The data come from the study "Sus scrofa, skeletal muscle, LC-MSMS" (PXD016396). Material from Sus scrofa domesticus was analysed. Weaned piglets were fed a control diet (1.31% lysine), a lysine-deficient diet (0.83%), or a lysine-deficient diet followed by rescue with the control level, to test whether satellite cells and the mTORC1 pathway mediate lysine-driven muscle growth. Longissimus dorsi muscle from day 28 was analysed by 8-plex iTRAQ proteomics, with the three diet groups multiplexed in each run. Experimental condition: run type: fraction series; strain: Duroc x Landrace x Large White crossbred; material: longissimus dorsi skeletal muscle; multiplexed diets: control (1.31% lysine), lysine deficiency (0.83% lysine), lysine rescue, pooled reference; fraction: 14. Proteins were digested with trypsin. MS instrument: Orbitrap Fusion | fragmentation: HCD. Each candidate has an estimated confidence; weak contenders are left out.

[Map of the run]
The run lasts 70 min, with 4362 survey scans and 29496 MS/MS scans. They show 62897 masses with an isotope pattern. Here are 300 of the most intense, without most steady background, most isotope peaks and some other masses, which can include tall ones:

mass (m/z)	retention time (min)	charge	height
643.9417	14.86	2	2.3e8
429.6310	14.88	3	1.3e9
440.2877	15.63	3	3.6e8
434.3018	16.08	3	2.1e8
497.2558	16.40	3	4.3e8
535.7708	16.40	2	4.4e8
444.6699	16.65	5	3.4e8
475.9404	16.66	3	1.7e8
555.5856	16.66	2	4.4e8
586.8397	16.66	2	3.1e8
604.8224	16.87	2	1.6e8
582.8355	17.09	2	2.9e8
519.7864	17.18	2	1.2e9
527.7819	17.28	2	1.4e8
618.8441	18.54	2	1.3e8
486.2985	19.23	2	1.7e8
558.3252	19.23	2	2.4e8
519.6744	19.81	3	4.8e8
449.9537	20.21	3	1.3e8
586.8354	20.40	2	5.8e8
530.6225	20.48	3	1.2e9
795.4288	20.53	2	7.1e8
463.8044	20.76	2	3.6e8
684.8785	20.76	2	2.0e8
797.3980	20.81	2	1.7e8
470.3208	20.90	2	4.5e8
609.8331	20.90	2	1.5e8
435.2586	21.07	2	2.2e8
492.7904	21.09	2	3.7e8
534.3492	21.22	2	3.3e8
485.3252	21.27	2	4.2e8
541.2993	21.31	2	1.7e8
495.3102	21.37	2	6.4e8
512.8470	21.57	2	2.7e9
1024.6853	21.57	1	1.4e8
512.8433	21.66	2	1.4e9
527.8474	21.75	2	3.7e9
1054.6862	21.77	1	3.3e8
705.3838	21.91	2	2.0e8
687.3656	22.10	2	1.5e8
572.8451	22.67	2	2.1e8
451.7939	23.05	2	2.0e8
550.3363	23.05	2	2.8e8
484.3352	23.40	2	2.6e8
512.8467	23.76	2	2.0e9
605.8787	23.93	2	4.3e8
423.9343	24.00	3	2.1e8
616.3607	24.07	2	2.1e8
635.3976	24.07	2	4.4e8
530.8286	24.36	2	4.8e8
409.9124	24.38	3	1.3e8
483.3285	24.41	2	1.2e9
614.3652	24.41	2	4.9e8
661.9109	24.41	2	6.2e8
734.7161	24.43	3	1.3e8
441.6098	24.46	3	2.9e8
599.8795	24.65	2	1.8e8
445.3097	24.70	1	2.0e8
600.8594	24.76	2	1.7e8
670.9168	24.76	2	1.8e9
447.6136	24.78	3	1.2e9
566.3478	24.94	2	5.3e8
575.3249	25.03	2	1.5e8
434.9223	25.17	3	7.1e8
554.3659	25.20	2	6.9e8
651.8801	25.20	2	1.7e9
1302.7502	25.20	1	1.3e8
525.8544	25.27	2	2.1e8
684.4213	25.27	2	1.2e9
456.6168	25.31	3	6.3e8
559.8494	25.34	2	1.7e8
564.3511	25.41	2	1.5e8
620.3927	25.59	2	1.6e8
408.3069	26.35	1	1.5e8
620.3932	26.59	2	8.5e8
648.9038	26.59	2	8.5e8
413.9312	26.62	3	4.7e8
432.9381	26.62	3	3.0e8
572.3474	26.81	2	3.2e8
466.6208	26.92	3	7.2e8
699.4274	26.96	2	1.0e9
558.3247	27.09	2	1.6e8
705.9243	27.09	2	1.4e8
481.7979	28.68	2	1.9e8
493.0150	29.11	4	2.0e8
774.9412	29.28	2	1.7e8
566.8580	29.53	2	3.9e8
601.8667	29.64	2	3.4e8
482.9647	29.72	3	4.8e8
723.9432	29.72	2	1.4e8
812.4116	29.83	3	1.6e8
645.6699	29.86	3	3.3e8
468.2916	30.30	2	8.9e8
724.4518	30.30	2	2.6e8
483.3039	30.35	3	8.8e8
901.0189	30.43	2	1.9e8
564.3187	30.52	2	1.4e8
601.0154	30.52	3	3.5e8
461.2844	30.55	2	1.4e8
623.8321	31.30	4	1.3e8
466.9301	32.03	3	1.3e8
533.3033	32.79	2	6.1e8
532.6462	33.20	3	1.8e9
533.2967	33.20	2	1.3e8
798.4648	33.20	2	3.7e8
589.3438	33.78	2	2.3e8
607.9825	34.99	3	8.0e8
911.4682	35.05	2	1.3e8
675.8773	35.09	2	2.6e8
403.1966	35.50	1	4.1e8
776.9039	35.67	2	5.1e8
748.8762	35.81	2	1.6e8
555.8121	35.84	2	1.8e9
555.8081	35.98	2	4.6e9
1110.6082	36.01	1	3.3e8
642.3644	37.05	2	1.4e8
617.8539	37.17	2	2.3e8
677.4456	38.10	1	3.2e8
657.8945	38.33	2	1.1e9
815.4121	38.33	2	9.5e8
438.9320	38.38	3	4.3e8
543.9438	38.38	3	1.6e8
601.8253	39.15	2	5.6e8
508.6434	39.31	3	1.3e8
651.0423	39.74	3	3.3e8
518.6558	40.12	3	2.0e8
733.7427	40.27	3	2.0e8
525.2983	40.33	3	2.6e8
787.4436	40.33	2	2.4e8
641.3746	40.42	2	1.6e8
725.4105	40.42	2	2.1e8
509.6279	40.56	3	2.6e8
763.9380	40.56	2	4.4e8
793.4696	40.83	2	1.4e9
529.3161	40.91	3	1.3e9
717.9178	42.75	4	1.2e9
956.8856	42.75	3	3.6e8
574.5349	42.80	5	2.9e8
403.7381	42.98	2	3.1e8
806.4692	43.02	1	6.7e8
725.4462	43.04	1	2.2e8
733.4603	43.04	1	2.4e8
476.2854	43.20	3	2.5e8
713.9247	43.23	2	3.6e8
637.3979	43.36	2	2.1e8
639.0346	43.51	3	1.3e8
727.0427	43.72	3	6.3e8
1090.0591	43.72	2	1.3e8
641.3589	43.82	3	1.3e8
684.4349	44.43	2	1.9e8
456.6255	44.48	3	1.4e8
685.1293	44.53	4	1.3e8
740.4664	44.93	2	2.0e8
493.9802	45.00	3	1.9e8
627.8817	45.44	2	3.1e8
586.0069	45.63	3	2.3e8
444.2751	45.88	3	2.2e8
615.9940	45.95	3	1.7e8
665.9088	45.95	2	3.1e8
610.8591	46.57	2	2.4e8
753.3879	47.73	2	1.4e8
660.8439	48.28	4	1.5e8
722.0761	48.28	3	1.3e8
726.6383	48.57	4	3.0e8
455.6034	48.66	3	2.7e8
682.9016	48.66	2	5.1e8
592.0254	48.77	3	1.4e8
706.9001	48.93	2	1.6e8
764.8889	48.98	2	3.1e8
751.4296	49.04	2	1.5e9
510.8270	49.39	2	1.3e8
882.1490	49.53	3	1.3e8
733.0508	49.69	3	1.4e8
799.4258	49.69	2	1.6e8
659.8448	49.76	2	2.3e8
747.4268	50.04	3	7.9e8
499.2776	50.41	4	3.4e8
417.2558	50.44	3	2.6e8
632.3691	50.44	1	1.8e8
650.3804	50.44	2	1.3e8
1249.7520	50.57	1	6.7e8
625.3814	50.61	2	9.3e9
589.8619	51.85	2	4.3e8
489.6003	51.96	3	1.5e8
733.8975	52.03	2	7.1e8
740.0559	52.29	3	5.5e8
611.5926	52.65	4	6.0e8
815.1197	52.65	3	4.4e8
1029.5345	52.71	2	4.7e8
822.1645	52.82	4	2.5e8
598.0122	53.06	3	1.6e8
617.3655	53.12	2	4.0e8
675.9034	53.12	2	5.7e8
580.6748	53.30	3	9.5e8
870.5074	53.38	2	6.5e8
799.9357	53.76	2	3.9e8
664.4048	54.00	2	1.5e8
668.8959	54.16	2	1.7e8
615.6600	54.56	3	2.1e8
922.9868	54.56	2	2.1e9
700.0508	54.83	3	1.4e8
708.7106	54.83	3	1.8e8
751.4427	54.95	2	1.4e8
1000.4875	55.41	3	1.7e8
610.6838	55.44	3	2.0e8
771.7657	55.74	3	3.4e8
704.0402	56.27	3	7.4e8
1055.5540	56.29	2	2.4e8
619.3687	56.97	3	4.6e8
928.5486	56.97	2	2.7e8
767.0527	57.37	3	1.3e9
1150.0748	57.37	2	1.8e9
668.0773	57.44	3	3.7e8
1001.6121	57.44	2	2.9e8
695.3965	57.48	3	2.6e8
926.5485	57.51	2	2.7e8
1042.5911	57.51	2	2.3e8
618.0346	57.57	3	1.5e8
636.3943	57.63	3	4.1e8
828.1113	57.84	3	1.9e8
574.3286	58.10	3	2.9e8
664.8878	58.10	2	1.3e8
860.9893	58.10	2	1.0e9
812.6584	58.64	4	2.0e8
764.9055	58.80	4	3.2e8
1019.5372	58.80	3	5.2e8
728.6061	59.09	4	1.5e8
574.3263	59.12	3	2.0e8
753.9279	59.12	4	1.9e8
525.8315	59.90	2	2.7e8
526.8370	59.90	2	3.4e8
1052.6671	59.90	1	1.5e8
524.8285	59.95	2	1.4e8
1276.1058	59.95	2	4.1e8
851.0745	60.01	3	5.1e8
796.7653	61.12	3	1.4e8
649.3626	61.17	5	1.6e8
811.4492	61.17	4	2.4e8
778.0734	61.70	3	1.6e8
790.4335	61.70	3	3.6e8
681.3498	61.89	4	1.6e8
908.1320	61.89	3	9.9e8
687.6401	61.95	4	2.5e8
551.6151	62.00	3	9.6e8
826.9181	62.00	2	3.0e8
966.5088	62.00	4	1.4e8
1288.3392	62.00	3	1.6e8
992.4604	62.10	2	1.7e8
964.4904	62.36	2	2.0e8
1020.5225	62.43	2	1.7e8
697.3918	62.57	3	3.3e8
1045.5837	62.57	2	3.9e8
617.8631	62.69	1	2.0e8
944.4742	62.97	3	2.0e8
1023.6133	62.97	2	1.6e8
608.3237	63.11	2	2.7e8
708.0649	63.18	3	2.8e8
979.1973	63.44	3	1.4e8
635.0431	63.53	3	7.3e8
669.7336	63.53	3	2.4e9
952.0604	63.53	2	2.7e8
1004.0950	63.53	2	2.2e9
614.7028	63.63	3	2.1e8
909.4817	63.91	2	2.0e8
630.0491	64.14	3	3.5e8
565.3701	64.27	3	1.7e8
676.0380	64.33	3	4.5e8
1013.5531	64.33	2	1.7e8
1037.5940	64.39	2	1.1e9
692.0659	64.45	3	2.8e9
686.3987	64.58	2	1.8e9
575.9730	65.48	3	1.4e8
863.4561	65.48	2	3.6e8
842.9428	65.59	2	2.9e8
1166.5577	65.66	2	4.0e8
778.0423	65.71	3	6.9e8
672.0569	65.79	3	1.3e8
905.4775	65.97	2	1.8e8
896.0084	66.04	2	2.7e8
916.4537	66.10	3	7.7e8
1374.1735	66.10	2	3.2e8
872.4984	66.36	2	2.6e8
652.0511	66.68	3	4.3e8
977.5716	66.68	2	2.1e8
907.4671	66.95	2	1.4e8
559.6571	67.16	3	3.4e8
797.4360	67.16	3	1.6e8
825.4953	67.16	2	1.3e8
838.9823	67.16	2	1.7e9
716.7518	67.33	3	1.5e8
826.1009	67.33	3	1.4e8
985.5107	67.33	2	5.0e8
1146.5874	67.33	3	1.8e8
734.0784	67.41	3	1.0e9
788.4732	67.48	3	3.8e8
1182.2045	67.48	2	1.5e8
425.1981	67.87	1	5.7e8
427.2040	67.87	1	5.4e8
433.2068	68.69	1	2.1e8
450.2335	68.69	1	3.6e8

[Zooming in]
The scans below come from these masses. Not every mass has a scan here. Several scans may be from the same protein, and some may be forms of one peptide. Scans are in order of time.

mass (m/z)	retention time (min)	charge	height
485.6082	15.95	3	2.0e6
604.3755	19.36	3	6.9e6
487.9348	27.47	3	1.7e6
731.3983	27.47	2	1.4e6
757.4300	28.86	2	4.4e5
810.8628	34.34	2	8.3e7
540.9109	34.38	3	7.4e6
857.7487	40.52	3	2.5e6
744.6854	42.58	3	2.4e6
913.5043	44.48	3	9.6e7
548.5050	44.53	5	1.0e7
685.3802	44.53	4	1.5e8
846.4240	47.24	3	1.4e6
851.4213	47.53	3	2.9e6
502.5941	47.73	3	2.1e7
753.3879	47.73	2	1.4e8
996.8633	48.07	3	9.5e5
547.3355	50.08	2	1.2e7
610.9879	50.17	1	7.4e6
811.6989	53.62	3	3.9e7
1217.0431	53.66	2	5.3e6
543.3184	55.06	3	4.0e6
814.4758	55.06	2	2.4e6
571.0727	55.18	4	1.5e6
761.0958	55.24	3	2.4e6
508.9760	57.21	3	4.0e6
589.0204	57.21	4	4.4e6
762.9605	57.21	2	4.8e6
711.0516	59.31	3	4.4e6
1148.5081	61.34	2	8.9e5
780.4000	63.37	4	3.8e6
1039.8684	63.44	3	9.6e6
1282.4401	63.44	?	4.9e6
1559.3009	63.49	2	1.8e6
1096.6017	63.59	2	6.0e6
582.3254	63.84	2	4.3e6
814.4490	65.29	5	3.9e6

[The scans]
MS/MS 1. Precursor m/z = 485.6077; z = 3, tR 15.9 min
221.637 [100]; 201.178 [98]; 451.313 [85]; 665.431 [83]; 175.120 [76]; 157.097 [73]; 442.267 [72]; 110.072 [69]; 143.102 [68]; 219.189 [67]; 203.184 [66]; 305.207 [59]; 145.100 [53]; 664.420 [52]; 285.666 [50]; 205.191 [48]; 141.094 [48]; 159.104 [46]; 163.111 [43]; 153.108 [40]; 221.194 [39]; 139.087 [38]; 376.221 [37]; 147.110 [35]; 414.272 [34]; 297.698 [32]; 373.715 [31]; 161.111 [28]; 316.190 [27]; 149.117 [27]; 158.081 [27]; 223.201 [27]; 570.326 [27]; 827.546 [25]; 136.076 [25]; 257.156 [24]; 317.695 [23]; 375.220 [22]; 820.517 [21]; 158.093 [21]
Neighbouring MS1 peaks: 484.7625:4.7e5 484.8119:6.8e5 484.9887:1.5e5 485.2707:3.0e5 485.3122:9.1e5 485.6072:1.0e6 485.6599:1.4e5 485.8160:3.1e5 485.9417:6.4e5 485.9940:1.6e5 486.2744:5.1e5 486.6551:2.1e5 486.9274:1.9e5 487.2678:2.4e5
Likeliest peptide: (+304.21)-HAGPSSYK(+304.21)
Estimated probability: 0.85
Also possible: other - 0.15
Protein: Four and a half LIM domains protein 1 (F6PXR6)
What each peak is:
b1(2+)	221.637
y1	451.313
b1	442.267
imm. H	110.072
b3(2+)	285.666
a1	414.272
b3	570.326
imm. Y	136.076
b2(2+)	257.156

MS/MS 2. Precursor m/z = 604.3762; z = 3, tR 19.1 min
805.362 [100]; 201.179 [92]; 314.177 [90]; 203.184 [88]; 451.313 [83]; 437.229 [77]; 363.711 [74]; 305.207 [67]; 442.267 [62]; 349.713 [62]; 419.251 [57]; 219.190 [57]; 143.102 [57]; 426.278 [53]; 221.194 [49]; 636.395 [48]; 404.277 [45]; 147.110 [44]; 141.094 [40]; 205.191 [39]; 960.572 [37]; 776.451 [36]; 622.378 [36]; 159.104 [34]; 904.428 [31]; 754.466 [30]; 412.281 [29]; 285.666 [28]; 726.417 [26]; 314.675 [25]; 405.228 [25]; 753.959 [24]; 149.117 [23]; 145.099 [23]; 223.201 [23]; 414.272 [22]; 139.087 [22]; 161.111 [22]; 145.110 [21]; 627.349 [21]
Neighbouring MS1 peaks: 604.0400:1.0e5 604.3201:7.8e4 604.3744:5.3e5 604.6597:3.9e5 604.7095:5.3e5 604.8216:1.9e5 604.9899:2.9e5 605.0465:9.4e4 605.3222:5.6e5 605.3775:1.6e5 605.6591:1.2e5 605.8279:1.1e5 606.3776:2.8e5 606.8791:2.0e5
Likeliest peptide: (+304.21)-NK(+304.21)PIQGNK(+304.21)
Estimated probability: 0.50
Also possible: other - 0.50
Protein: Myomesin-3 (MYOM3, A0A287BKL4), if the peptide is right
What each peak is:
y1	451.313
b1	419.251
b2(2+)	426.278
y6	960.572
y3	622.378

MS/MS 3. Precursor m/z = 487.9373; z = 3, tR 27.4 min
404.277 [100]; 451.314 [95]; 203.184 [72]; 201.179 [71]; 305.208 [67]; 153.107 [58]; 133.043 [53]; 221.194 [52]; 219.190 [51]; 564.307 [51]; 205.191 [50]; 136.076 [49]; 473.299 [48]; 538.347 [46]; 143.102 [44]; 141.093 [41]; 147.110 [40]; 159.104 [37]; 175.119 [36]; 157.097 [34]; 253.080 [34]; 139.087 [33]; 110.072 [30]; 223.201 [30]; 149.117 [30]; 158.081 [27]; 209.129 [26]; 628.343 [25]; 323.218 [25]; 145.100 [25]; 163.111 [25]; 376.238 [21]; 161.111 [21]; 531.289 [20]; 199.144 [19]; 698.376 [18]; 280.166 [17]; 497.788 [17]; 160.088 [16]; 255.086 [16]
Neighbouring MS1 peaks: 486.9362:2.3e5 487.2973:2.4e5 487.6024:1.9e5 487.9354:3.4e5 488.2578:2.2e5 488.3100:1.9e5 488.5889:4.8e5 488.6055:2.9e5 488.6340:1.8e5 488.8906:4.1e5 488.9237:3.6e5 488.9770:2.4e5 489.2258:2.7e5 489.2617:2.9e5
Likeliest peptide: (+304.21)-VC(+57.02)VTC(+57.02)SK(+304.21)
Estimated probability: 0.98
Protein: Four and a half LIM domains protein 1 (F6PXR6)
What each peak is:
b1	404.277
y1	451.314
intact tag	305.208
imm. C(cam)	133.043
b2	564.307
y2	538.347
y3	698.376

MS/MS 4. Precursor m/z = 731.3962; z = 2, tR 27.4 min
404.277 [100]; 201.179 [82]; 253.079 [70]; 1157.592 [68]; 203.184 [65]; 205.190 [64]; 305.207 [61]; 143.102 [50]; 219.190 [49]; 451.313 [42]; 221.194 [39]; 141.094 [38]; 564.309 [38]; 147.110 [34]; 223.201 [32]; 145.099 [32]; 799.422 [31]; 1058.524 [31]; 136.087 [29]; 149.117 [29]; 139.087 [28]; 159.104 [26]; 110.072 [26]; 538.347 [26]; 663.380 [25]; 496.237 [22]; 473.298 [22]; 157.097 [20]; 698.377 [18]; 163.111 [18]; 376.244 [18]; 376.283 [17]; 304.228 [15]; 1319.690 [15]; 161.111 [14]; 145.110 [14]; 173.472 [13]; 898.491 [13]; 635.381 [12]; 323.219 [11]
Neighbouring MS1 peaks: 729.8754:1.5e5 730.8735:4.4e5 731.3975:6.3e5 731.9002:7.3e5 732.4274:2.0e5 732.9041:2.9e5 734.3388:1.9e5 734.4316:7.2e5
The same neutral mass as scan 3, in a different charge state and at about the same time. The peaks in common include scan 3's b1, b2, y1, y2 and y3.
Likeliest peptide: (+304.21)-VC(+57.02)VTC(+57.02)SK(+304.21)
Estimated probability: 0.99
Protein: Four and a half LIM domains protein 1 (F6PXR6)
What each peak is:
b1	404.277
y1	451.313
b2	564.309
y4	799.422
y6	1058.524
y2	538.347
b3	663.380
y3	698.377
a1	376.283
y5	898.491
a3	635.381

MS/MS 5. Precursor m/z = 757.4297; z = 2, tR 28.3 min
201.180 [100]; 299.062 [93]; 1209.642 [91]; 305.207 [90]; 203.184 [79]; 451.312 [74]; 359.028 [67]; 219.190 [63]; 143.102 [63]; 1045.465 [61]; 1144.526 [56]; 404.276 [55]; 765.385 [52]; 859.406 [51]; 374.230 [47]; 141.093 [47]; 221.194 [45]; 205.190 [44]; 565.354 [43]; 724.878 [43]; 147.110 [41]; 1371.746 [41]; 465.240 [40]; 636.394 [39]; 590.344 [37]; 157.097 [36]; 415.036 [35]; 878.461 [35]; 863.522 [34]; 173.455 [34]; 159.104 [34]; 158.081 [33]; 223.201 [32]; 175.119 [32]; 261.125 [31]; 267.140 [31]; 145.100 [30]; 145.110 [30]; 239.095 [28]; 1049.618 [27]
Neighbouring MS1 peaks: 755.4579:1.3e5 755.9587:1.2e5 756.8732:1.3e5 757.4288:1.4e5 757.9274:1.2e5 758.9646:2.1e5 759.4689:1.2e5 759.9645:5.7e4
Likeliest peptide: (+304.21)-C(+57.02)SVNLANK(+304.21)
Estimated probability: 0.99
Protein: Four and a half LIM domains protein 1 (F6PXR6)
What each peak is:
y1	451.312
b4	765.385
y2	565.354
b1	465.240
y3	636.394
b5	878.461
y5	863.522
y7	1049.618

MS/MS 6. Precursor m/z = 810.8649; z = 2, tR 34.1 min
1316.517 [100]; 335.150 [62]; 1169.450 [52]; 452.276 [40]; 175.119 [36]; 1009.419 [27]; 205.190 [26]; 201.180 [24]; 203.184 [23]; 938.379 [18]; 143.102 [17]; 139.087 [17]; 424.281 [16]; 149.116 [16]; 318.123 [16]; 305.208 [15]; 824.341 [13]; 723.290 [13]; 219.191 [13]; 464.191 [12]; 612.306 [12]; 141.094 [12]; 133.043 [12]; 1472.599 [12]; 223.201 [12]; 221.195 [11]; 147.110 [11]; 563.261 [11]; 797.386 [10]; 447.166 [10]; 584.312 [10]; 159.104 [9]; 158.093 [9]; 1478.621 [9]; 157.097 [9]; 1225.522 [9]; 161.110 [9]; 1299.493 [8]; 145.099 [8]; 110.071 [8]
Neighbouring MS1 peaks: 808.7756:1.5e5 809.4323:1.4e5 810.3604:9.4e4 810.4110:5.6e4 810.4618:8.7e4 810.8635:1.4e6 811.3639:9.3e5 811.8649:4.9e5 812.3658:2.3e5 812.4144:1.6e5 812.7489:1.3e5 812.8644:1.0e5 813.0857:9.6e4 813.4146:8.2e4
Likeliest peptide: (+304.21)-FC(+57.02)ANTC(+57.02)VEC(+57.02)R
Estimated probability: 0.99
Protein: Four and a half LIM domains protein 1 (F6PXR6)
What each peak is:
y2	335.150
y9	1169.450
b1	452.276
y1	175.119
y8	1009.419
y7	938.379
a1	424.281
y2-NH3	318.123
y6	824.341
y5	723.290
y3	464.191
b2	612.306
imm. C(cam)	133.043
y4	563.261
b4	797.386
y3-NH3	447.166
a2	584.312
y1-NH3	158.093

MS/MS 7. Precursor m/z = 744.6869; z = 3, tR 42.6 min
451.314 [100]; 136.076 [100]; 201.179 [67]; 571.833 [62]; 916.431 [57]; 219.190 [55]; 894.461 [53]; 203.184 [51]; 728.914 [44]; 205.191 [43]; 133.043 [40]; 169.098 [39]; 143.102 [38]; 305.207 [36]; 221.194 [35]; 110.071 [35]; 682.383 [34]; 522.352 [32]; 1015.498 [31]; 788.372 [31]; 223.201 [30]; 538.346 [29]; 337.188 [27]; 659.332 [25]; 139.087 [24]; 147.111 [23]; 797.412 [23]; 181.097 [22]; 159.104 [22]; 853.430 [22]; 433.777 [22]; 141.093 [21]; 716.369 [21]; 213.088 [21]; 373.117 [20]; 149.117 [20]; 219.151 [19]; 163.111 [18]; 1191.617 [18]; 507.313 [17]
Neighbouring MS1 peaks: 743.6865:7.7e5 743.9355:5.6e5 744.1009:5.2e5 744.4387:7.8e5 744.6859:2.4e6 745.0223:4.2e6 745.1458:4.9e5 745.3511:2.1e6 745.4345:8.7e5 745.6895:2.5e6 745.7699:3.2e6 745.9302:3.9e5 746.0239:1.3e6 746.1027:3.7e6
Likeliest peptide: FVFHQEQVYC(+57.02)PDC(+57.02)AK(+304.21)
Estimated probability: 0.99
Protein: Four and a half LIM domains protein 1 (F6PXR6)
What each peak is:
y1	451.314
imm. Y	136.076
b7	916.431
y5	894.461
imm. C(cam)	133.043
imm. H	110.071
y3	682.383
y2	522.352
b8	1015.498
b6	788.372
b5	659.332
y4	797.412
int. C(+57.02)PD	373.117
a2	219.151

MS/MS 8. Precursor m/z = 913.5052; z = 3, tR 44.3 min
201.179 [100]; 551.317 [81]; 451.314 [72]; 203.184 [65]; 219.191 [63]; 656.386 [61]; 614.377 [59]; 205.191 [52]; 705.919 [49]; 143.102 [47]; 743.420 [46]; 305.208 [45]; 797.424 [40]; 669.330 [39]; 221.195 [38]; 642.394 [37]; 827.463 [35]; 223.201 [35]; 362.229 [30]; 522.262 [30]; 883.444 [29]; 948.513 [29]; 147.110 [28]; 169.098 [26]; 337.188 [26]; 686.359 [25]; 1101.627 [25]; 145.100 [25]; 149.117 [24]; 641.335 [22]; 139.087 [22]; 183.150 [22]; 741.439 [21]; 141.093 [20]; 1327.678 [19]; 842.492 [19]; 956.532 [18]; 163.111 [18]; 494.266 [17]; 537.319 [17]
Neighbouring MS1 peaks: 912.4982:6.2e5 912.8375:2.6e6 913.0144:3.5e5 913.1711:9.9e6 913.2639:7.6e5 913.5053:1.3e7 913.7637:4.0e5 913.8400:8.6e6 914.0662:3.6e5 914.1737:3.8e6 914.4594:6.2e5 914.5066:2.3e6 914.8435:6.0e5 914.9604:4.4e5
Likeliest peptide: (+304.21)-GC(+57.02)FK(+304.21)PIVAGDQNVEYK(+304.21) selected as M+1
Estimated probability: 0.99
Protein: Four and a half LIM domains protein 1 (F6PXR6)
What each peak is:
b4(2+)	551.317
y1	451.314
b6(2+)	656.386
y2	614.377
b7(2+)	705.919
y3	743.420
b3	669.330
b10(2+)	827.463
b1	362.229
b2	522.262
b12(2+)	948.513
b4	1101.627
a3	641.335
b8(2+)	741.439
y9	1327.678
y4	842.492
y5	956.532
a2	494.266

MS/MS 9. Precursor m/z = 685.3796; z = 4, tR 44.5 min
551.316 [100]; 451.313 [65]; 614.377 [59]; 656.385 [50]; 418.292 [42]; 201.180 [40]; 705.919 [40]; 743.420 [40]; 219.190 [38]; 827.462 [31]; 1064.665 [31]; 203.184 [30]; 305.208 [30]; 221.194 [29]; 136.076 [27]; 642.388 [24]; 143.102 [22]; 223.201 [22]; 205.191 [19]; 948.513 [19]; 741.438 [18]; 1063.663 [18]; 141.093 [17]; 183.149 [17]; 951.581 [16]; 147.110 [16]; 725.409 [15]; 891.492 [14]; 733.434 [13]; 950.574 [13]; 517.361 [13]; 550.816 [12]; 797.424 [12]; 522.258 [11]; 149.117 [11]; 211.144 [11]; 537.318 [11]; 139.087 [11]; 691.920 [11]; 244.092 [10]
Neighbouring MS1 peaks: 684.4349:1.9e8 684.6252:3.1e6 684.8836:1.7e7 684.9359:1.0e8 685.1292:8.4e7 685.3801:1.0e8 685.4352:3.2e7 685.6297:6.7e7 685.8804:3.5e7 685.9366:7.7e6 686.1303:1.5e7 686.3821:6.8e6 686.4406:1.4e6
Likeliest peptide: (+304.21)-GC(+57.02)FK(+304.21)PIVAGDQNVEYK(+304.21) selected as M+1
Estimated probability: 0.98
Protein: Four and a half LIM domains protein 1 (F6PXR6)
What each peak is:
b4(2+)	551.316
y1	451.313
y2	614.377
b6(2+)	656.385
b7(2+)	705.919
y3	743.420
b10(2+)	827.462
imm. Y	136.076
b12(2+)	948.513
b8(2+)	741.438
int. PI-CO	183.149
y3-H2O	725.409
b11(2+)	891.492
b2	522.258
int. PI	211.144
int. DQ	244.092

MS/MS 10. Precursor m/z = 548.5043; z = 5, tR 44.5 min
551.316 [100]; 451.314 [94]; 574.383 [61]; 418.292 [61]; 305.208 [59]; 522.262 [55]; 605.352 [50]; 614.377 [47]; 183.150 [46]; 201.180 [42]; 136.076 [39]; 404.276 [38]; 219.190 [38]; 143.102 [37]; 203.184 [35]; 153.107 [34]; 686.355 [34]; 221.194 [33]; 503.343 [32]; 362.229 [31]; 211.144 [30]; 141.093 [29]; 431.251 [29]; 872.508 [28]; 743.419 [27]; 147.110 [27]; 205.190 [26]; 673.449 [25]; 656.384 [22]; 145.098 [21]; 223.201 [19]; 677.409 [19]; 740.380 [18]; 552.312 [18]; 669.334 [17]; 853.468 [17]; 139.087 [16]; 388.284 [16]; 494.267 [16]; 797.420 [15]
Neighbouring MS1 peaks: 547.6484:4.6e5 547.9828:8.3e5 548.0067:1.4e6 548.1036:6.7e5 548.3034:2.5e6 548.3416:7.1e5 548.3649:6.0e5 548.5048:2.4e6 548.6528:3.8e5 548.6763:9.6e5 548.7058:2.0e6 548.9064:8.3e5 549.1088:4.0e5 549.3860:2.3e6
Likeliest peptide: (+304.21)-GC(+57.02)FK(+304.21)PIVAGDQNVEYK(+304.21) selected as M+1
Estimated probability: 0.60
Also possible: (+304.21)-GC(+57.02)FK(+304.21)PIVAGDQN(+0.98)VEYK(+304.21) - 0.30; (+304.21)-GC(+57.02)FK(+304.21)PIVAGDQ(+0.98)NVEYK(+304.21) - 0.05
The 1 Da shift has two readings: isotope or deamidation.
Protein: Four and a half LIM domains protein 1 (F6PXR6)
What each peak is for the leading candidate:
b4(2+)	551.316
y1	451.314
intact tag	305.208
b2	522.262
y2	614.377
imm. Y	136.076
b1	362.229
y3	743.419
b6(2+)	656.384
b3	669.334
a2	494.267

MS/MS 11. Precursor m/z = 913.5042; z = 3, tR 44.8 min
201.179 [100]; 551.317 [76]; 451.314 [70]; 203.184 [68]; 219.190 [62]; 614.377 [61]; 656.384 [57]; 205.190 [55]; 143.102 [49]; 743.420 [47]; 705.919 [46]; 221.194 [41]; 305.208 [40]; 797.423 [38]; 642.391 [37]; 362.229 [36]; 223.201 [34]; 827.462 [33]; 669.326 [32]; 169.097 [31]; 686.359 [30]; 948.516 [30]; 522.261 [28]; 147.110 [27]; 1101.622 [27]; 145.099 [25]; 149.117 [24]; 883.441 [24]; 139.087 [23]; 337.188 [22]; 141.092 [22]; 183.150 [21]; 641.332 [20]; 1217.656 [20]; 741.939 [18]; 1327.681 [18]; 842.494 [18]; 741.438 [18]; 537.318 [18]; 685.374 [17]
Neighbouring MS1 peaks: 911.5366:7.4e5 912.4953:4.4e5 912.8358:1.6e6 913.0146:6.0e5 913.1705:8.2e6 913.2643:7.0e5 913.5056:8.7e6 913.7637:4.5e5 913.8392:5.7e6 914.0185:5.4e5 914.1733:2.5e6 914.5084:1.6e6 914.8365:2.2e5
Likeliest peptide: (+304.21)-GC(+57.02)FK(+304.21)PIVAGDQNVEYK(+304.21) selected as M+1
Estimated probability: 0.99
Protein: Four and a half LIM domains protein 1 (F6PXR6)
What each peak is:
b4(2+)	551.317
y1	451.314
y2	614.377
b6(2+)	656.384
y3	743.420
b7(2+)	705.919
b1	362.229
b10(2+)	827.462
b3	669.326
b12(2+)	948.516
b2	522.261
b4	1101.622
a3	641.332
b8(2+)+i	741.939
y9	1327.681
y4	842.494
b8(2+)	741.438

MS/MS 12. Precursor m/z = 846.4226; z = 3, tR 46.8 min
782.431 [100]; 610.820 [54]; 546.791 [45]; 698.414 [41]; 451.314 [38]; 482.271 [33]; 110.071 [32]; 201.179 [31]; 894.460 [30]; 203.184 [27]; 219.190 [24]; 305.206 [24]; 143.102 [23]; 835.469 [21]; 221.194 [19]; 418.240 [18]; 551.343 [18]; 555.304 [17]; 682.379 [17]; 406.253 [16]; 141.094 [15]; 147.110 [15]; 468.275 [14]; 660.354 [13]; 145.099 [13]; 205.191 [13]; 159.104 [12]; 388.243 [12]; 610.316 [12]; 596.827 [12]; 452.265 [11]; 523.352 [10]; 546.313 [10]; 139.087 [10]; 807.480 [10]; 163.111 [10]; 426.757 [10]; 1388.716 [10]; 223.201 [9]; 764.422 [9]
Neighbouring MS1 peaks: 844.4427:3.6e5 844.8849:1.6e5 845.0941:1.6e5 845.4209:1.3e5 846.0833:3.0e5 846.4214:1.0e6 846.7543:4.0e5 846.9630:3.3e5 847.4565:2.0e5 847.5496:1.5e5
Likeliest peptide: (+304.21)-FVFHQEQVYC(+57.02)PDC(+57.02)AK(+304.21) selected as M+1
Estimated probability: 0.99
Protein: Four and a half LIM domains protein 1 (F6PXR6)
What each peak is:
b7(2+)	610.820
b6(2+)	546.791
b3	698.414
y1	451.314
b5(2+)	482.271
imm. H	110.071
y5	894.460
b4	835.469
b4(2+)	418.240
b2	551.343
y3	682.379
b8(2+)	660.354
a2	523.352
a4	807.480

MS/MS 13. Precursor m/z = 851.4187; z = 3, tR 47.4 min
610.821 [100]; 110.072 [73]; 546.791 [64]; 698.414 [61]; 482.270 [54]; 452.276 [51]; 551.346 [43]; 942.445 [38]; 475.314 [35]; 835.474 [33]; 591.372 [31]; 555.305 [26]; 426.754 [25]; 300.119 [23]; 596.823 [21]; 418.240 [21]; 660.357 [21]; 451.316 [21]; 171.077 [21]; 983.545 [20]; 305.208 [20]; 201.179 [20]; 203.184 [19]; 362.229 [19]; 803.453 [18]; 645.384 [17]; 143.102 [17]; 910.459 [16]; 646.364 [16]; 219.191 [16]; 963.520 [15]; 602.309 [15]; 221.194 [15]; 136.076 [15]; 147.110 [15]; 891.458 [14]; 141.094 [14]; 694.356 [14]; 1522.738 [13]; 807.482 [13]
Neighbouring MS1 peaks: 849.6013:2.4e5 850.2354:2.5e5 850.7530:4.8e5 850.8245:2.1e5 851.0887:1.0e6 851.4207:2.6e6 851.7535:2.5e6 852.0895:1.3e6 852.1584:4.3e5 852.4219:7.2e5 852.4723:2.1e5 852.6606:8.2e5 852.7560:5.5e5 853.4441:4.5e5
Likeliest peptide: (+304.21)-FVFHQEQVYC(+57.02)P(+15.99)DC(+57.02)AK(+304.21)
Estimated probability: 0.70
Also possible: other - 0.30
Protein: Four and a half LIM domains protein 1 (F6PXR6), if the peptide is right
What each peak is:
b7(2+)	610.821
imm. H	110.072
b6(2+)	546.791
b3	698.414
b5(2+)	482.270
b1	452.276
b2	551.346
b4	835.474
b4(2+)	418.240
b8(2+)	660.357
y1	451.316
y5	910.459
b5	963.520
b7-NH3(2+)	602.309
imm. Y	136.076
a4	807.482

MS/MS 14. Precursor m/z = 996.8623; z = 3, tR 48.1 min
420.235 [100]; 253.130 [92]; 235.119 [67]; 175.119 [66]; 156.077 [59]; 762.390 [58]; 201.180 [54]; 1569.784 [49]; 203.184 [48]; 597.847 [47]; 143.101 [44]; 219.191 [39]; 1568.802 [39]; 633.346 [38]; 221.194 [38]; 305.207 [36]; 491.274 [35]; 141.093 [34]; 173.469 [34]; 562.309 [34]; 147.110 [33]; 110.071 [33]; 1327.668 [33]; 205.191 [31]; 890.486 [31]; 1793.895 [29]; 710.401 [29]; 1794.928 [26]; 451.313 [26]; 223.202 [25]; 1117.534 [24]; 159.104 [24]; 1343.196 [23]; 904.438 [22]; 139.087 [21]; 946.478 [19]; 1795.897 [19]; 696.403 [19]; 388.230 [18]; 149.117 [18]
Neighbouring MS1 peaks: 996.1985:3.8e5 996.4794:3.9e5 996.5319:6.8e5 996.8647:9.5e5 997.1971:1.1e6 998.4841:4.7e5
Likeliest peptide: (+304.21)-DAAAEK(+304.21)PGAPGSPLNVQC(+57.02)LN(+0.98)VNR selected as M+1
Estimated probability: 0.65
Also possible: (+304.21)-DAAAEK(+304.21)PGAPGSPLNVQC(+57.02)LNVN(+0.98)R selected as M+1 - 0.10; (+304.21)-DAAAEK(+304.21)PGAPGSPLNVQ(+0.98)C(+57.02)LNVNR selected as M+1 - 0.10; other - 0.15
Protein: Myomesin-3 (MYOM3, A0A287BKL4)
What each peak is for the leading candidate:
b1	420.235
y1	175.119
b5	762.390
b6(2+)	597.847
b4	633.346
b2	491.274
b3	562.309
y11	1327.668
y17	1793.895
b9(2+)	710.401
y9	1117.534
y7	904.438
y3	388.230

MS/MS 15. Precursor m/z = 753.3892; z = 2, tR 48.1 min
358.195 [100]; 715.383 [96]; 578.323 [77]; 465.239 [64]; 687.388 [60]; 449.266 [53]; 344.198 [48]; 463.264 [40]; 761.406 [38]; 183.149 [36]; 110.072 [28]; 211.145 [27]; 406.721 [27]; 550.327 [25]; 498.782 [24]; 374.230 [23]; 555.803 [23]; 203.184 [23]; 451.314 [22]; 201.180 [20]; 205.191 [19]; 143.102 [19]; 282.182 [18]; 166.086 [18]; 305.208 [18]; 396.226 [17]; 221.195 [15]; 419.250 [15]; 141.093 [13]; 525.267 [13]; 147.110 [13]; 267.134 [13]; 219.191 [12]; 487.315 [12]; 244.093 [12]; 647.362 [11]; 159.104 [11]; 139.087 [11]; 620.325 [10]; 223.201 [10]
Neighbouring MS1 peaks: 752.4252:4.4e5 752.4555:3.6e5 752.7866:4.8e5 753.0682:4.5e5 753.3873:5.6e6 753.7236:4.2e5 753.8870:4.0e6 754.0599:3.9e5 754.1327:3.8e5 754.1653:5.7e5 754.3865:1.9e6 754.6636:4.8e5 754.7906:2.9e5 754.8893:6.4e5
Likeliest peptide: (+304.21)-C(+57.02)LHPLANETF
Estimated probability: 0.99
Protein: Four and a half LIM domains protein 1 (F6PXR6)
What each peak is:
b3	715.383
b2	578.323
b1	465.239
a3	687.388
b5(2+)	463.264
int. PL-CO	183.149
imm. H	110.072
int. PL	211.145
a2	550.327
b6(2+)	498.782
b7(2+)	555.803
int. PLA	282.182
y1	166.086
int. PLAN	396.226
int. PLANE	525.267
y2	267.134
int. NE	244.093
b8(2+)	620.325

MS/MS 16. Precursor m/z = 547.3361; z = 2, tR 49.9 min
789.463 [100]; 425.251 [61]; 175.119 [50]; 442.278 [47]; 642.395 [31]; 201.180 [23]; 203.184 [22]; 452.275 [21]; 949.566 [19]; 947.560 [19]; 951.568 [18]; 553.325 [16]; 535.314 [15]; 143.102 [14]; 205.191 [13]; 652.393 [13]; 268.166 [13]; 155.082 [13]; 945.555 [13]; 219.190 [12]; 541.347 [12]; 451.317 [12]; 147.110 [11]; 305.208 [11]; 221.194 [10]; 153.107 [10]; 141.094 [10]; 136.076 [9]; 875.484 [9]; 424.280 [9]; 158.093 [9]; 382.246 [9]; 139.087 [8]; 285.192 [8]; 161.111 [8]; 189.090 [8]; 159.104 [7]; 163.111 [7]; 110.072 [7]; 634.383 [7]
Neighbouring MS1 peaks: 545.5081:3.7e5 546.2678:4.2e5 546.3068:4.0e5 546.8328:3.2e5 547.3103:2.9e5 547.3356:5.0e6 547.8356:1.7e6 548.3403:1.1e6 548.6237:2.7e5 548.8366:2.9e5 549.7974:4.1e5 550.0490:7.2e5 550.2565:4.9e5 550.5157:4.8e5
Likeliest peptide: (+304.21)-FTVPGLR
Estimated probability: 0.70
Also possible: other - 0.30
Protein: Myomesin-3 (MYOM3, A0A287BKL4), if the peptide is right
What each peak is:
y4-NH3	425.251
y1	175.119
y4	442.278
y6	642.395
b2	553.325
b2-H2O	535.314
b3	652.393
int. PGL	268.166
int. PG	155.082
y5	541.347
y1-NH3	158.093
b3-H2O	634.383

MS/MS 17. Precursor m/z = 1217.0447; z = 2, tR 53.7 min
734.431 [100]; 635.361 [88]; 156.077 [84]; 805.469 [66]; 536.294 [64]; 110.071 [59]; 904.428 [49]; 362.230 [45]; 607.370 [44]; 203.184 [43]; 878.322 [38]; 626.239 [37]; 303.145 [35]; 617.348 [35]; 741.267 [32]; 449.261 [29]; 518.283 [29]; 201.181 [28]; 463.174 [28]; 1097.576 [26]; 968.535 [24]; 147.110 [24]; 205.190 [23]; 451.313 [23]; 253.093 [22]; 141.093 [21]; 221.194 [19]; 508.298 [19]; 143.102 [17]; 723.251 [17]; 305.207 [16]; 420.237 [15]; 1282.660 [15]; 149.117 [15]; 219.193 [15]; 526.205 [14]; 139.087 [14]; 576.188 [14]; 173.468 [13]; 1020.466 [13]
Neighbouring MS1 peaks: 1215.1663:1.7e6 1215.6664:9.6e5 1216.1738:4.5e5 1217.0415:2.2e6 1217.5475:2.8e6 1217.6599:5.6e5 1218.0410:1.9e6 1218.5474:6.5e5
Likeliest peptide: (+304.21)-GSSVVAYEGQSWHDYC(+57.02)FH
Estimated probability: 0.99
Protein: Four and a half LIM domains protein 1 (F6PXR6)
What each peak is:
b5	734.431
b4	635.361
y1	156.077
b6	805.469
b3	536.294
imm. H	110.071
b14(2+)	904.428
b1	362.230
a4	607.370
y6	878.322
y4	626.239
y2	303.145
b4-H2O	617.348
y5	741.267
b2	449.261
b3-H2O	518.283
y3	463.174
b8	1097.576
b7	968.535
int. HD	253.093
a3	508.298
y5-H2O	723.251
b10	1282.660
int. SWHD	526.205
int. HDYC(+57.02)	576.188

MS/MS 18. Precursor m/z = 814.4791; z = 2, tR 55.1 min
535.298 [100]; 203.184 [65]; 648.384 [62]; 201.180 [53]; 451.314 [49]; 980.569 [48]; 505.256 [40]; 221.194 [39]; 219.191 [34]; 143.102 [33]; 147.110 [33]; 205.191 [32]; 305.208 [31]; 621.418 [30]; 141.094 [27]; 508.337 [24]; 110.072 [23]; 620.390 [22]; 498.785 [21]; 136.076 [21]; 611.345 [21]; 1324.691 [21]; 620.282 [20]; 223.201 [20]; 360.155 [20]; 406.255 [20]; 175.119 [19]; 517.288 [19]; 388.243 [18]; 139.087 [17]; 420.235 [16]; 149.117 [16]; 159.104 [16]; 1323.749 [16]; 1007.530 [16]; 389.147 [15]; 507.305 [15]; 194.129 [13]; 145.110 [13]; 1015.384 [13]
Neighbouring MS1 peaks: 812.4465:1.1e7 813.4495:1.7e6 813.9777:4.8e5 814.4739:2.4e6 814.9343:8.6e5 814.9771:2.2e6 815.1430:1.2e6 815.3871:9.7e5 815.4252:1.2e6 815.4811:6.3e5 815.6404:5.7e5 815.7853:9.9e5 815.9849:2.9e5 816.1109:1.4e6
Likeliest peptide: (+304.21)-TEIPFDLGK(+304.21)
Estimated probability: 0.99
Protein: Myomesin-3 (MYOM3, A0A287BKL4)
What each peak is:
b2	535.298
b3	648.384
y1	451.314
y6	980.569
y3	621.418
y2	508.337
a3	620.390
int. PFD	360.155
b1	406.255
b2-H2O	517.288
b6	1007.530
a2	507.305

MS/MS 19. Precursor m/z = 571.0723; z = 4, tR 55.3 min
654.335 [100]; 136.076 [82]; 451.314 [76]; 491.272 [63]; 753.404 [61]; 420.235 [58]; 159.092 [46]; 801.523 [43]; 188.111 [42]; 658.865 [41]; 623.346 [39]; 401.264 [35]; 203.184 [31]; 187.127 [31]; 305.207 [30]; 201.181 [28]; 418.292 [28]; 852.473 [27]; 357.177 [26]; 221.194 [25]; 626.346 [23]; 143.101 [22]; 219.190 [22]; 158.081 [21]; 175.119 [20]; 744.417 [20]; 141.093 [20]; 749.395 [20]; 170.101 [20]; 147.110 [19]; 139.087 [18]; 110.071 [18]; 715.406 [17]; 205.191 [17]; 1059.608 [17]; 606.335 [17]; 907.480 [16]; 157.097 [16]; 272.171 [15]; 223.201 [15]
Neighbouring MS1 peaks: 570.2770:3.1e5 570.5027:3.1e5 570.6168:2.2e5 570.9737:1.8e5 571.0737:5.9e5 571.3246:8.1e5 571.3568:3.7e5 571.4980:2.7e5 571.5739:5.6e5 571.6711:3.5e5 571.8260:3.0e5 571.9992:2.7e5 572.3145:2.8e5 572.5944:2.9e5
Likeliest peptide: (+304.21)-DAYVVLAWEEPK(+304.21)PR
Estimated probability: 0.99
Protein: Myomesin-3 (MYOM3, A0A287BKL4)
What each peak is:
b3	654.335
imm. Y	136.076
b2	491.272
b4	753.404
b1	420.235
imm. W	159.092
y4	801.523
y8(2+)	658.865
y7(2+)	623.346
y4(2+)	401.264
b5	852.473
a3	626.346
y1	175.119
y9(2+)	715.406
y6	1059.608
y2	272.171

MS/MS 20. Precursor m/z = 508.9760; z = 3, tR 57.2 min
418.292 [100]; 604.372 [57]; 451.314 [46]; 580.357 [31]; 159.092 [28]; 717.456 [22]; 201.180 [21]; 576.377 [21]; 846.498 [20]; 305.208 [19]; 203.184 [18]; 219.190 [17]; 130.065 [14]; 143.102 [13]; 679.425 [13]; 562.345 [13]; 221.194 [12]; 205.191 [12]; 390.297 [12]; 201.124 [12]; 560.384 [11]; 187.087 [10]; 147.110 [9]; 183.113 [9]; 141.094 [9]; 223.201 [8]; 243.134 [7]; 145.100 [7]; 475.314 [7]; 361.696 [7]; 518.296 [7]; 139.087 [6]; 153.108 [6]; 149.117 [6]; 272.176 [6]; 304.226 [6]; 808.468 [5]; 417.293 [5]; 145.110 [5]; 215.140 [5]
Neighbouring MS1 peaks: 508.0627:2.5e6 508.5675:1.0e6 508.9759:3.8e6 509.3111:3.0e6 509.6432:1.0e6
Likeliest peptide: (+304.21)-LWLEVEK(+304.21)
Estimated probability: 0.99
Protein: Myomesin-3 (MYOM3, A0A287BKL4)
What each peak is:
b1	418.292
b2	604.372
y1	451.314
y2	580.357
imm. W	159.092
b3	717.456
a2	576.377
b4	846.498
y3	679.425
y2-H2O	562.345
a1	390.297
int. LE	243.134
y4	808.468
int. LE-CO	215.140

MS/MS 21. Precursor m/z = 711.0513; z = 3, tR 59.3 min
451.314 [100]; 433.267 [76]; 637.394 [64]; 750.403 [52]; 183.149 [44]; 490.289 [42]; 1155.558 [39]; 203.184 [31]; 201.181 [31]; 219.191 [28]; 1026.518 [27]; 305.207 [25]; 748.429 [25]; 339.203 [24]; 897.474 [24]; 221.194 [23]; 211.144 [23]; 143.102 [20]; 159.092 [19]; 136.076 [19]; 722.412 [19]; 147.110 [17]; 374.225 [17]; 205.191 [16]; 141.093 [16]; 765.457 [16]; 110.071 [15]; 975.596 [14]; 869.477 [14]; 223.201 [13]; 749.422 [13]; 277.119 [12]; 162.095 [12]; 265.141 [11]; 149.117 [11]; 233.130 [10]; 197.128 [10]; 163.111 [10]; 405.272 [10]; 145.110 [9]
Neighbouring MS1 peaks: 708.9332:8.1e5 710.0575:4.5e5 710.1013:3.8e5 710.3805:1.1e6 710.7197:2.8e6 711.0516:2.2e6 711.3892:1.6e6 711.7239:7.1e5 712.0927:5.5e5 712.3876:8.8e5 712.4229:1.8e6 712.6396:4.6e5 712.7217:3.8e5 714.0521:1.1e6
Likeliest peptide: (+304.21)-QGPYFEEPLQWK(+304.21) selected as M+1
Estimated probability: 0.99
Protein: Myomesin-3 (MYOM3, A0A287BKL4)
What each peak is:
y1	451.314
b1	433.267
y2	637.394
b4	750.403
int. PL-CO	183.149
b2	490.289
b7	1155.558
b6	1026.518
y3-NH3	748.429
int. PLQ	339.203
b5	897.474
int. PL	211.144
imm. W	159.092
imm. Y	136.076
a4	722.412
y3	765.457
y5	975.596
a5	869.477
int. FE	277.119
a1	405.272

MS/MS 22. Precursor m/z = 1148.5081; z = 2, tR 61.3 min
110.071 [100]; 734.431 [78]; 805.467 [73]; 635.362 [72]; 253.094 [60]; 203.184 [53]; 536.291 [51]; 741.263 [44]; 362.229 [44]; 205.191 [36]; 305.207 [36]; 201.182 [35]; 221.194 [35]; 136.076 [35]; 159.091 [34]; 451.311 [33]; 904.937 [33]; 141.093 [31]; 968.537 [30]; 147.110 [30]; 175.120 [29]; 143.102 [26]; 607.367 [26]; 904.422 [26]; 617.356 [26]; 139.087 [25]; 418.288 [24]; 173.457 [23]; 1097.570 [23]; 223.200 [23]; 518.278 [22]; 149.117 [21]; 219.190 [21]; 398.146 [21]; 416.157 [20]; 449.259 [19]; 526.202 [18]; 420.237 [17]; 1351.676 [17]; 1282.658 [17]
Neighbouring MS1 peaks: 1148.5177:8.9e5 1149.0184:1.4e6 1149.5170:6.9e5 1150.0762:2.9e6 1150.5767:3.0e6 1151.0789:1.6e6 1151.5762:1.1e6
Relative to scan 17, the neutral mass is about 137.07 Da lighter. Shared peaks include scan 17's b3, b4, b5, b6, b7, b8, b10 and b14(2+). Shifted by that mass: that scan's y6 to 741.263 (y5 here).
Likeliest peptide: (+304.21)-GSSVVAYEGQSWHDYC(+57.02)F
Estimated probability: 0.99
Protein: Four and a half LIM domains protein 1 (F6PXR6)
What each peak is:
imm. H	110.071
b5	734.431
b6	805.467
b4	635.362
int. HD	253.094
b3	536.291
y5	741.263
b1	362.229
imm. Y	136.076
imm. W	159.091
b7	968.537
a4	607.367
b14(2+)	904.422
b4-H2O	617.356
b8	1097.570
b3-H2O	518.278
b2	449.259
int. SWHD	526.202
b11-H2O	1351.676
b10	1282.658

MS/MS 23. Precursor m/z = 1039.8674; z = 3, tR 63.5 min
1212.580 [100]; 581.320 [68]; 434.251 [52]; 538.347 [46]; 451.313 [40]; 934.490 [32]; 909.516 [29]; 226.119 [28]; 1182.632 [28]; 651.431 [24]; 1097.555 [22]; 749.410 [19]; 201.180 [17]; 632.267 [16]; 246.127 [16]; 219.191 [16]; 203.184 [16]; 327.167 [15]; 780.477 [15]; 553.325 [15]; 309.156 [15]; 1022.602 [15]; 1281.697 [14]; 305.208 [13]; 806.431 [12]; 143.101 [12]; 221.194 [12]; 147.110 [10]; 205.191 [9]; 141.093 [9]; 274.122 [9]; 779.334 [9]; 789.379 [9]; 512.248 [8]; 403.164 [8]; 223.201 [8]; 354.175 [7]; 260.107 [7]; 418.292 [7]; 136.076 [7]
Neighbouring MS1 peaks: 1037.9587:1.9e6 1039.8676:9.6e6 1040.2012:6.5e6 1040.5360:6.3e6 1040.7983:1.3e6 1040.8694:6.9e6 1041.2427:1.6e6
Likeliest peptide: (+304.21)-EFPAGQYDPQTGAGLVC(+57.02)IEELSK(+304.21)
Estimated probability: 0.99
Protein: Myomesin-3 (MYOM3, A0A287BKL4)
What each peak is:
b8	1212.580
b2	581.320
b1	434.251
y2	538.347
y1	451.313
b6	934.490
y5	909.516
int. PQ	226.119
y7	1182.632
y3	651.431
b7	1097.555
b4	749.410
int. PAGQYD	632.267
int. C(+57.02)I-CO	246.127
int. PQT	327.167
y4	780.477
a2	553.325
int. PQT-H2O	309.156
y6	1022.602
y8	1281.697
b5	806.431
int. C(+57.02)I	274.122
int. PQTGAG	512.248
int. C(+57.02)IE	403.164
int. PAGQ	354.175
int. VC(+57.02)	260.107
imm. Y	136.076

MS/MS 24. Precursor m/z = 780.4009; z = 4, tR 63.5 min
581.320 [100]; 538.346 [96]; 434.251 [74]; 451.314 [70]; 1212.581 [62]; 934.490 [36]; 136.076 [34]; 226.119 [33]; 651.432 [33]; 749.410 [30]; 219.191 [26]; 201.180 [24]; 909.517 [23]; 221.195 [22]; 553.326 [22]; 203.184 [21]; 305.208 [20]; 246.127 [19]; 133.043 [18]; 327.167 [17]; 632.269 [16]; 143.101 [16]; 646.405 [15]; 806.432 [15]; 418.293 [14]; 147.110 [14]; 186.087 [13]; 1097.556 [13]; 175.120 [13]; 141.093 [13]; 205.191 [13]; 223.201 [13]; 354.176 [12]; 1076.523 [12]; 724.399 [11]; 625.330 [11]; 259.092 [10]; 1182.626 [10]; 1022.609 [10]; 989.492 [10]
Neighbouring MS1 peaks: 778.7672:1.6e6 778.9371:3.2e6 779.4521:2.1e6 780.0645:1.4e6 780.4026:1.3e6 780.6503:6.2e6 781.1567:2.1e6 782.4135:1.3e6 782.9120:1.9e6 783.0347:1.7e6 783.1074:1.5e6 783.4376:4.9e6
Likeliest peptide: (+304.21)-EFPAGQYDPQTGAGLVC(+57.02)IEELSK(+304.21) selected as M+1
Estimated probability: 0.90
Also possible: (+304.21)-EFPAGQYDPQ(+0.98)TGAGLVC(+57.02)IEELSK(+304.21) - 0.10
The 1 Da shift has two readings: isotope or deamidation.
Protein: Myomesin-3 (MYOM3, A0A287BKL4)
What each peak is for the leading candidate:
b2	581.320
y2	538.346
b1	434.251
y1	451.314
b8	1212.581
b6	934.490
imm. Y	136.076
int. PQ	226.119
y3	651.432
b4	749.410
y5	909.517
a2	553.326
imm. C(cam)	133.043
int. PQT	327.167
int. PAGQYD	632.269
b5	806.432
int. GQ	186.087
b7	1097.556
int. PAGQ	354.176
int. EE	259.092
y7	1182.626
y6	1022.609

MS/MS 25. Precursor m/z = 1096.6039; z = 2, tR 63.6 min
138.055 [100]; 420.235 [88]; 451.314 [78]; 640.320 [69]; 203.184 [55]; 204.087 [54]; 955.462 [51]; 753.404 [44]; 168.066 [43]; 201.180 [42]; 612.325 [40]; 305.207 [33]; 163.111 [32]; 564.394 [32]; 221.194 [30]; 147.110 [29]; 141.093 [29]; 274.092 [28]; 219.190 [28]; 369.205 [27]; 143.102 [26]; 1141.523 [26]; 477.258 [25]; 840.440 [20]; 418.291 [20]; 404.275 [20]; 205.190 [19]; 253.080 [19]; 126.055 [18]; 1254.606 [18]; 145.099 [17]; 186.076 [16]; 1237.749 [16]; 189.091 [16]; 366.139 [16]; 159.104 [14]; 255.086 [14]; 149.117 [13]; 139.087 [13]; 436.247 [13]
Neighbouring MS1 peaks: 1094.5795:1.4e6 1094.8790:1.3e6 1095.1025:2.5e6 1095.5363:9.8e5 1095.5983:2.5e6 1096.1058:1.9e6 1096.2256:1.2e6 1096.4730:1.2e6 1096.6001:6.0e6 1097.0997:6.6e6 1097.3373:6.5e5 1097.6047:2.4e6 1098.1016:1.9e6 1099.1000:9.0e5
Likeliest peptide: (+304.21)-DGYISN(+0.98)GELFQVLK(+304.21)
Estimated probability: 0.99
Protein: Protein phosphatase 3 regulatory subunit B, alpha (PPP3R1, A0A4X1WA13)
What each peak is:
b1	420.235
y1	451.314
b3	640.320
b6	955.462
b4	753.404
a3	612.325
y2	564.394
b8	1141.523
b2	477.258
b5	840.440
b9	1254.606

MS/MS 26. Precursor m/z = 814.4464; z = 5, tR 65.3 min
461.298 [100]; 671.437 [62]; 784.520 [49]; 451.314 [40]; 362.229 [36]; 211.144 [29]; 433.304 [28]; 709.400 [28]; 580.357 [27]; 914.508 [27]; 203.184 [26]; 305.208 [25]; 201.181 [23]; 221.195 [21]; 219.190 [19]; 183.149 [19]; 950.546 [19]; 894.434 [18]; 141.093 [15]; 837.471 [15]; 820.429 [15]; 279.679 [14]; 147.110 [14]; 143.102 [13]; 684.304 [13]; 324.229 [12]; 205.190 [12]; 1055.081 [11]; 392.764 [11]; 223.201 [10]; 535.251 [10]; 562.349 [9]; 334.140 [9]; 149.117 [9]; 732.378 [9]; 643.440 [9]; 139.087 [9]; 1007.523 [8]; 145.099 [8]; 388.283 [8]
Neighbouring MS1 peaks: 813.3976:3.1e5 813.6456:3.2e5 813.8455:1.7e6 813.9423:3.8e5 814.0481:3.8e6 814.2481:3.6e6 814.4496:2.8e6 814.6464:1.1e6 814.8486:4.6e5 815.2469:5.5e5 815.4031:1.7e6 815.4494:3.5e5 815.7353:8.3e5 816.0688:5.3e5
Likeliest peptide: not identified

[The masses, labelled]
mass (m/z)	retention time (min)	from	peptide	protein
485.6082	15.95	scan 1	(+304.21)-HAGPSSYK(+304.21)	Four and a half LIM domains protein 1 (F6PXR6)
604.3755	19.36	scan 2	(+304.21)-NK(+304.21)PIQGNK(+304.21) (uncertain)	MYOM3, if the peptide is right
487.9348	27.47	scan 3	(+304.21)-VC(+57.02)VTC(+57.02)SK(+304.21)	Four and a half LIM domains protein 1 (F6PXR6)
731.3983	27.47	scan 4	(+304.21)-VC(+57.02)VTC(+57.02)SK(+304.21)	Four and a half LIM domains protein 1 (F6PXR6)
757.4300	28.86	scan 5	(+304.21)-C(+57.02)SVNLANK(+304.21)	Four and a half LIM domains protein 1 (F6PXR6)
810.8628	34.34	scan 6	(+304.21)-FC(+57.02)ANTC(+57.02)VEC(+57.02)R	Four and a half LIM domains protein 1 (F6PXR6)
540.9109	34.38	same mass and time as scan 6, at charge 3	(+304.21)-FC(+57.02)ANTC(+57.02)VEC(+57.02)R	Four and a half LIM domains protein 1 (F6PXR6)
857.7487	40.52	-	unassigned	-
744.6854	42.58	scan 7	FVFHQEQVYC(+57.02)PDC(+57.02)AK(+304.21)	Four and a half LIM domains protein 1 (F6PXR6)
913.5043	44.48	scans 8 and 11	(+304.21)-GC(+57.02)FK(+304.21)PIVAGDQNVEYK(+304.21) selected as M+1	Four and a half LIM domains protein 1 (F6PXR6)
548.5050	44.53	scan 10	(+304.21)-GC(+57.02)FK(+304.21)PIVAGDQNVEYK(+304.21) selected as M+1 (uncertain)	Four and a half LIM domains protein 1 (F6PXR6)
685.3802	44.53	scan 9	(+304.21)-GC(+57.02)FK(+304.21)PIVAGDQNVEYK(+304.21) selected as M+1	Four and a half LIM domains protein 1 (F6PXR6)
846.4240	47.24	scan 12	(+304.21)-FVFHQEQVYC(+57.02)PDC(+57.02)AK(+304.21) selected as M+1	Four and a half LIM domains protein 1 (F6PXR6)
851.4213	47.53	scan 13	(+304.21)-FVFHQEQVYC(+57.02)P(+15.99)DC(+57.02)AK(+304.21) (uncertain)	Four and a half LIM domains protein 1 (F6PXR6), if the peptide is right
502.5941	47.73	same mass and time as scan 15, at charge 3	(+304.21)-C(+57.02)LHPLANETF	Four and a half LIM domains protein 1 (F6PXR6)
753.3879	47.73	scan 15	(+304.21)-C(+57.02)LHPLANETF	Four and a half LIM domains protein 1 (F6PXR6)
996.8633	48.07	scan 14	(+304.21)-DAAAEK(+304.21)PGAPGSPLNVQC(+57.02)LN(+0.98)VNR selected as M+1 (uncertain)	MYOM3
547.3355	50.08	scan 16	(+304.21)-FTVPGLR (uncertain)	MYOM3, if the peptide is right
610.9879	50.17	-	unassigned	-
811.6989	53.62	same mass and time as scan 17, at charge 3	(+304.21)-GSSVVAYEGQSWHDYC(+57.02)FH	Four and a half LIM domains protein 1 (F6PXR6)
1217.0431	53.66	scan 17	(+304.21)-GSSVVAYEGQSWHDYC(+57.02)FH	Four and a half LIM domains protein 1 (F6PXR6)
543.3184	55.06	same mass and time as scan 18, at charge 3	(+304.21)-TEIPFDLGK(+304.21)	MYOM3
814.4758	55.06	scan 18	(+304.21)-TEIPFDLGK(+304.21)	MYOM3
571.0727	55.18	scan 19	(+304.21)-DAYVVLAWEEPK(+304.21)PR	MYOM3
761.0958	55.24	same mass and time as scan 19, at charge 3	(+304.21)-DAYVVLAWEEPK(+304.21)PR	MYOM3
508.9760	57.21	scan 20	(+304.21)-LWLEVEK(+304.21)	MYOM3
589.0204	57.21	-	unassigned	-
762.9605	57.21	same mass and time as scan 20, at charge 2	(+304.21)-LWLEVEK(+304.21)	MYOM3
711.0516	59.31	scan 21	(+304.21)-QGPYFEEPLQWK(+304.21) selected as M+1	MYOM3
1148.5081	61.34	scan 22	(+304.21)-GSSVVAYEGQSWHDYC(+57.02)F	Four and a half LIM domains protein 1 (F6PXR6)
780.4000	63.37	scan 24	(+304.21)-EFPAGQYDPQTGAGLVC(+57.02)IEELSK(+304.21) selected as M+1	MYOM3
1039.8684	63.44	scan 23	(+304.21)-EFPAGQYDPQTGAGLVC(+57.02)IEELSK(+304.21)	MYOM3
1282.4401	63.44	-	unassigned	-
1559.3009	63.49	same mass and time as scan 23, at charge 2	(+304.21)-EFPAGQYDPQTGAGLVC(+57.02)IEELSK(+304.21)	MYOM3
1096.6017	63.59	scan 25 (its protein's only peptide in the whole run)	(+304.21)-DGYISN(+0.98)GELFQVLK(+304.21)	PPP3R1 (rests on one peptide)
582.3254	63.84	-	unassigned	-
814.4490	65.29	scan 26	unassigned	-

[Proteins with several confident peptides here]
- Scans 1, 3, 4, 5, 6, 7, 8, 9, 10, 11, 12, 15, 17 and 22: 9 peptides of Four and a half LIM domains protein 1 (F6PXR6). These scans cover residues 34-41, 79-88, 115-124, 147-162, 231-237, 278-295, 299-306 and 308-322 of its 324 residues. Scan 13 may belong here too.
- Scans 14, 18, 19, 20, 21, 23 and 24: 6 peptides of Myomesin-3 (MYOM3, A0A287BKL4). These scans cover residues 365-387, 478-486, 515-528, 1026-1032, 1120-1131 and 1161-1183 of its 1438 residues. Scans 2 and 16 may belong here too.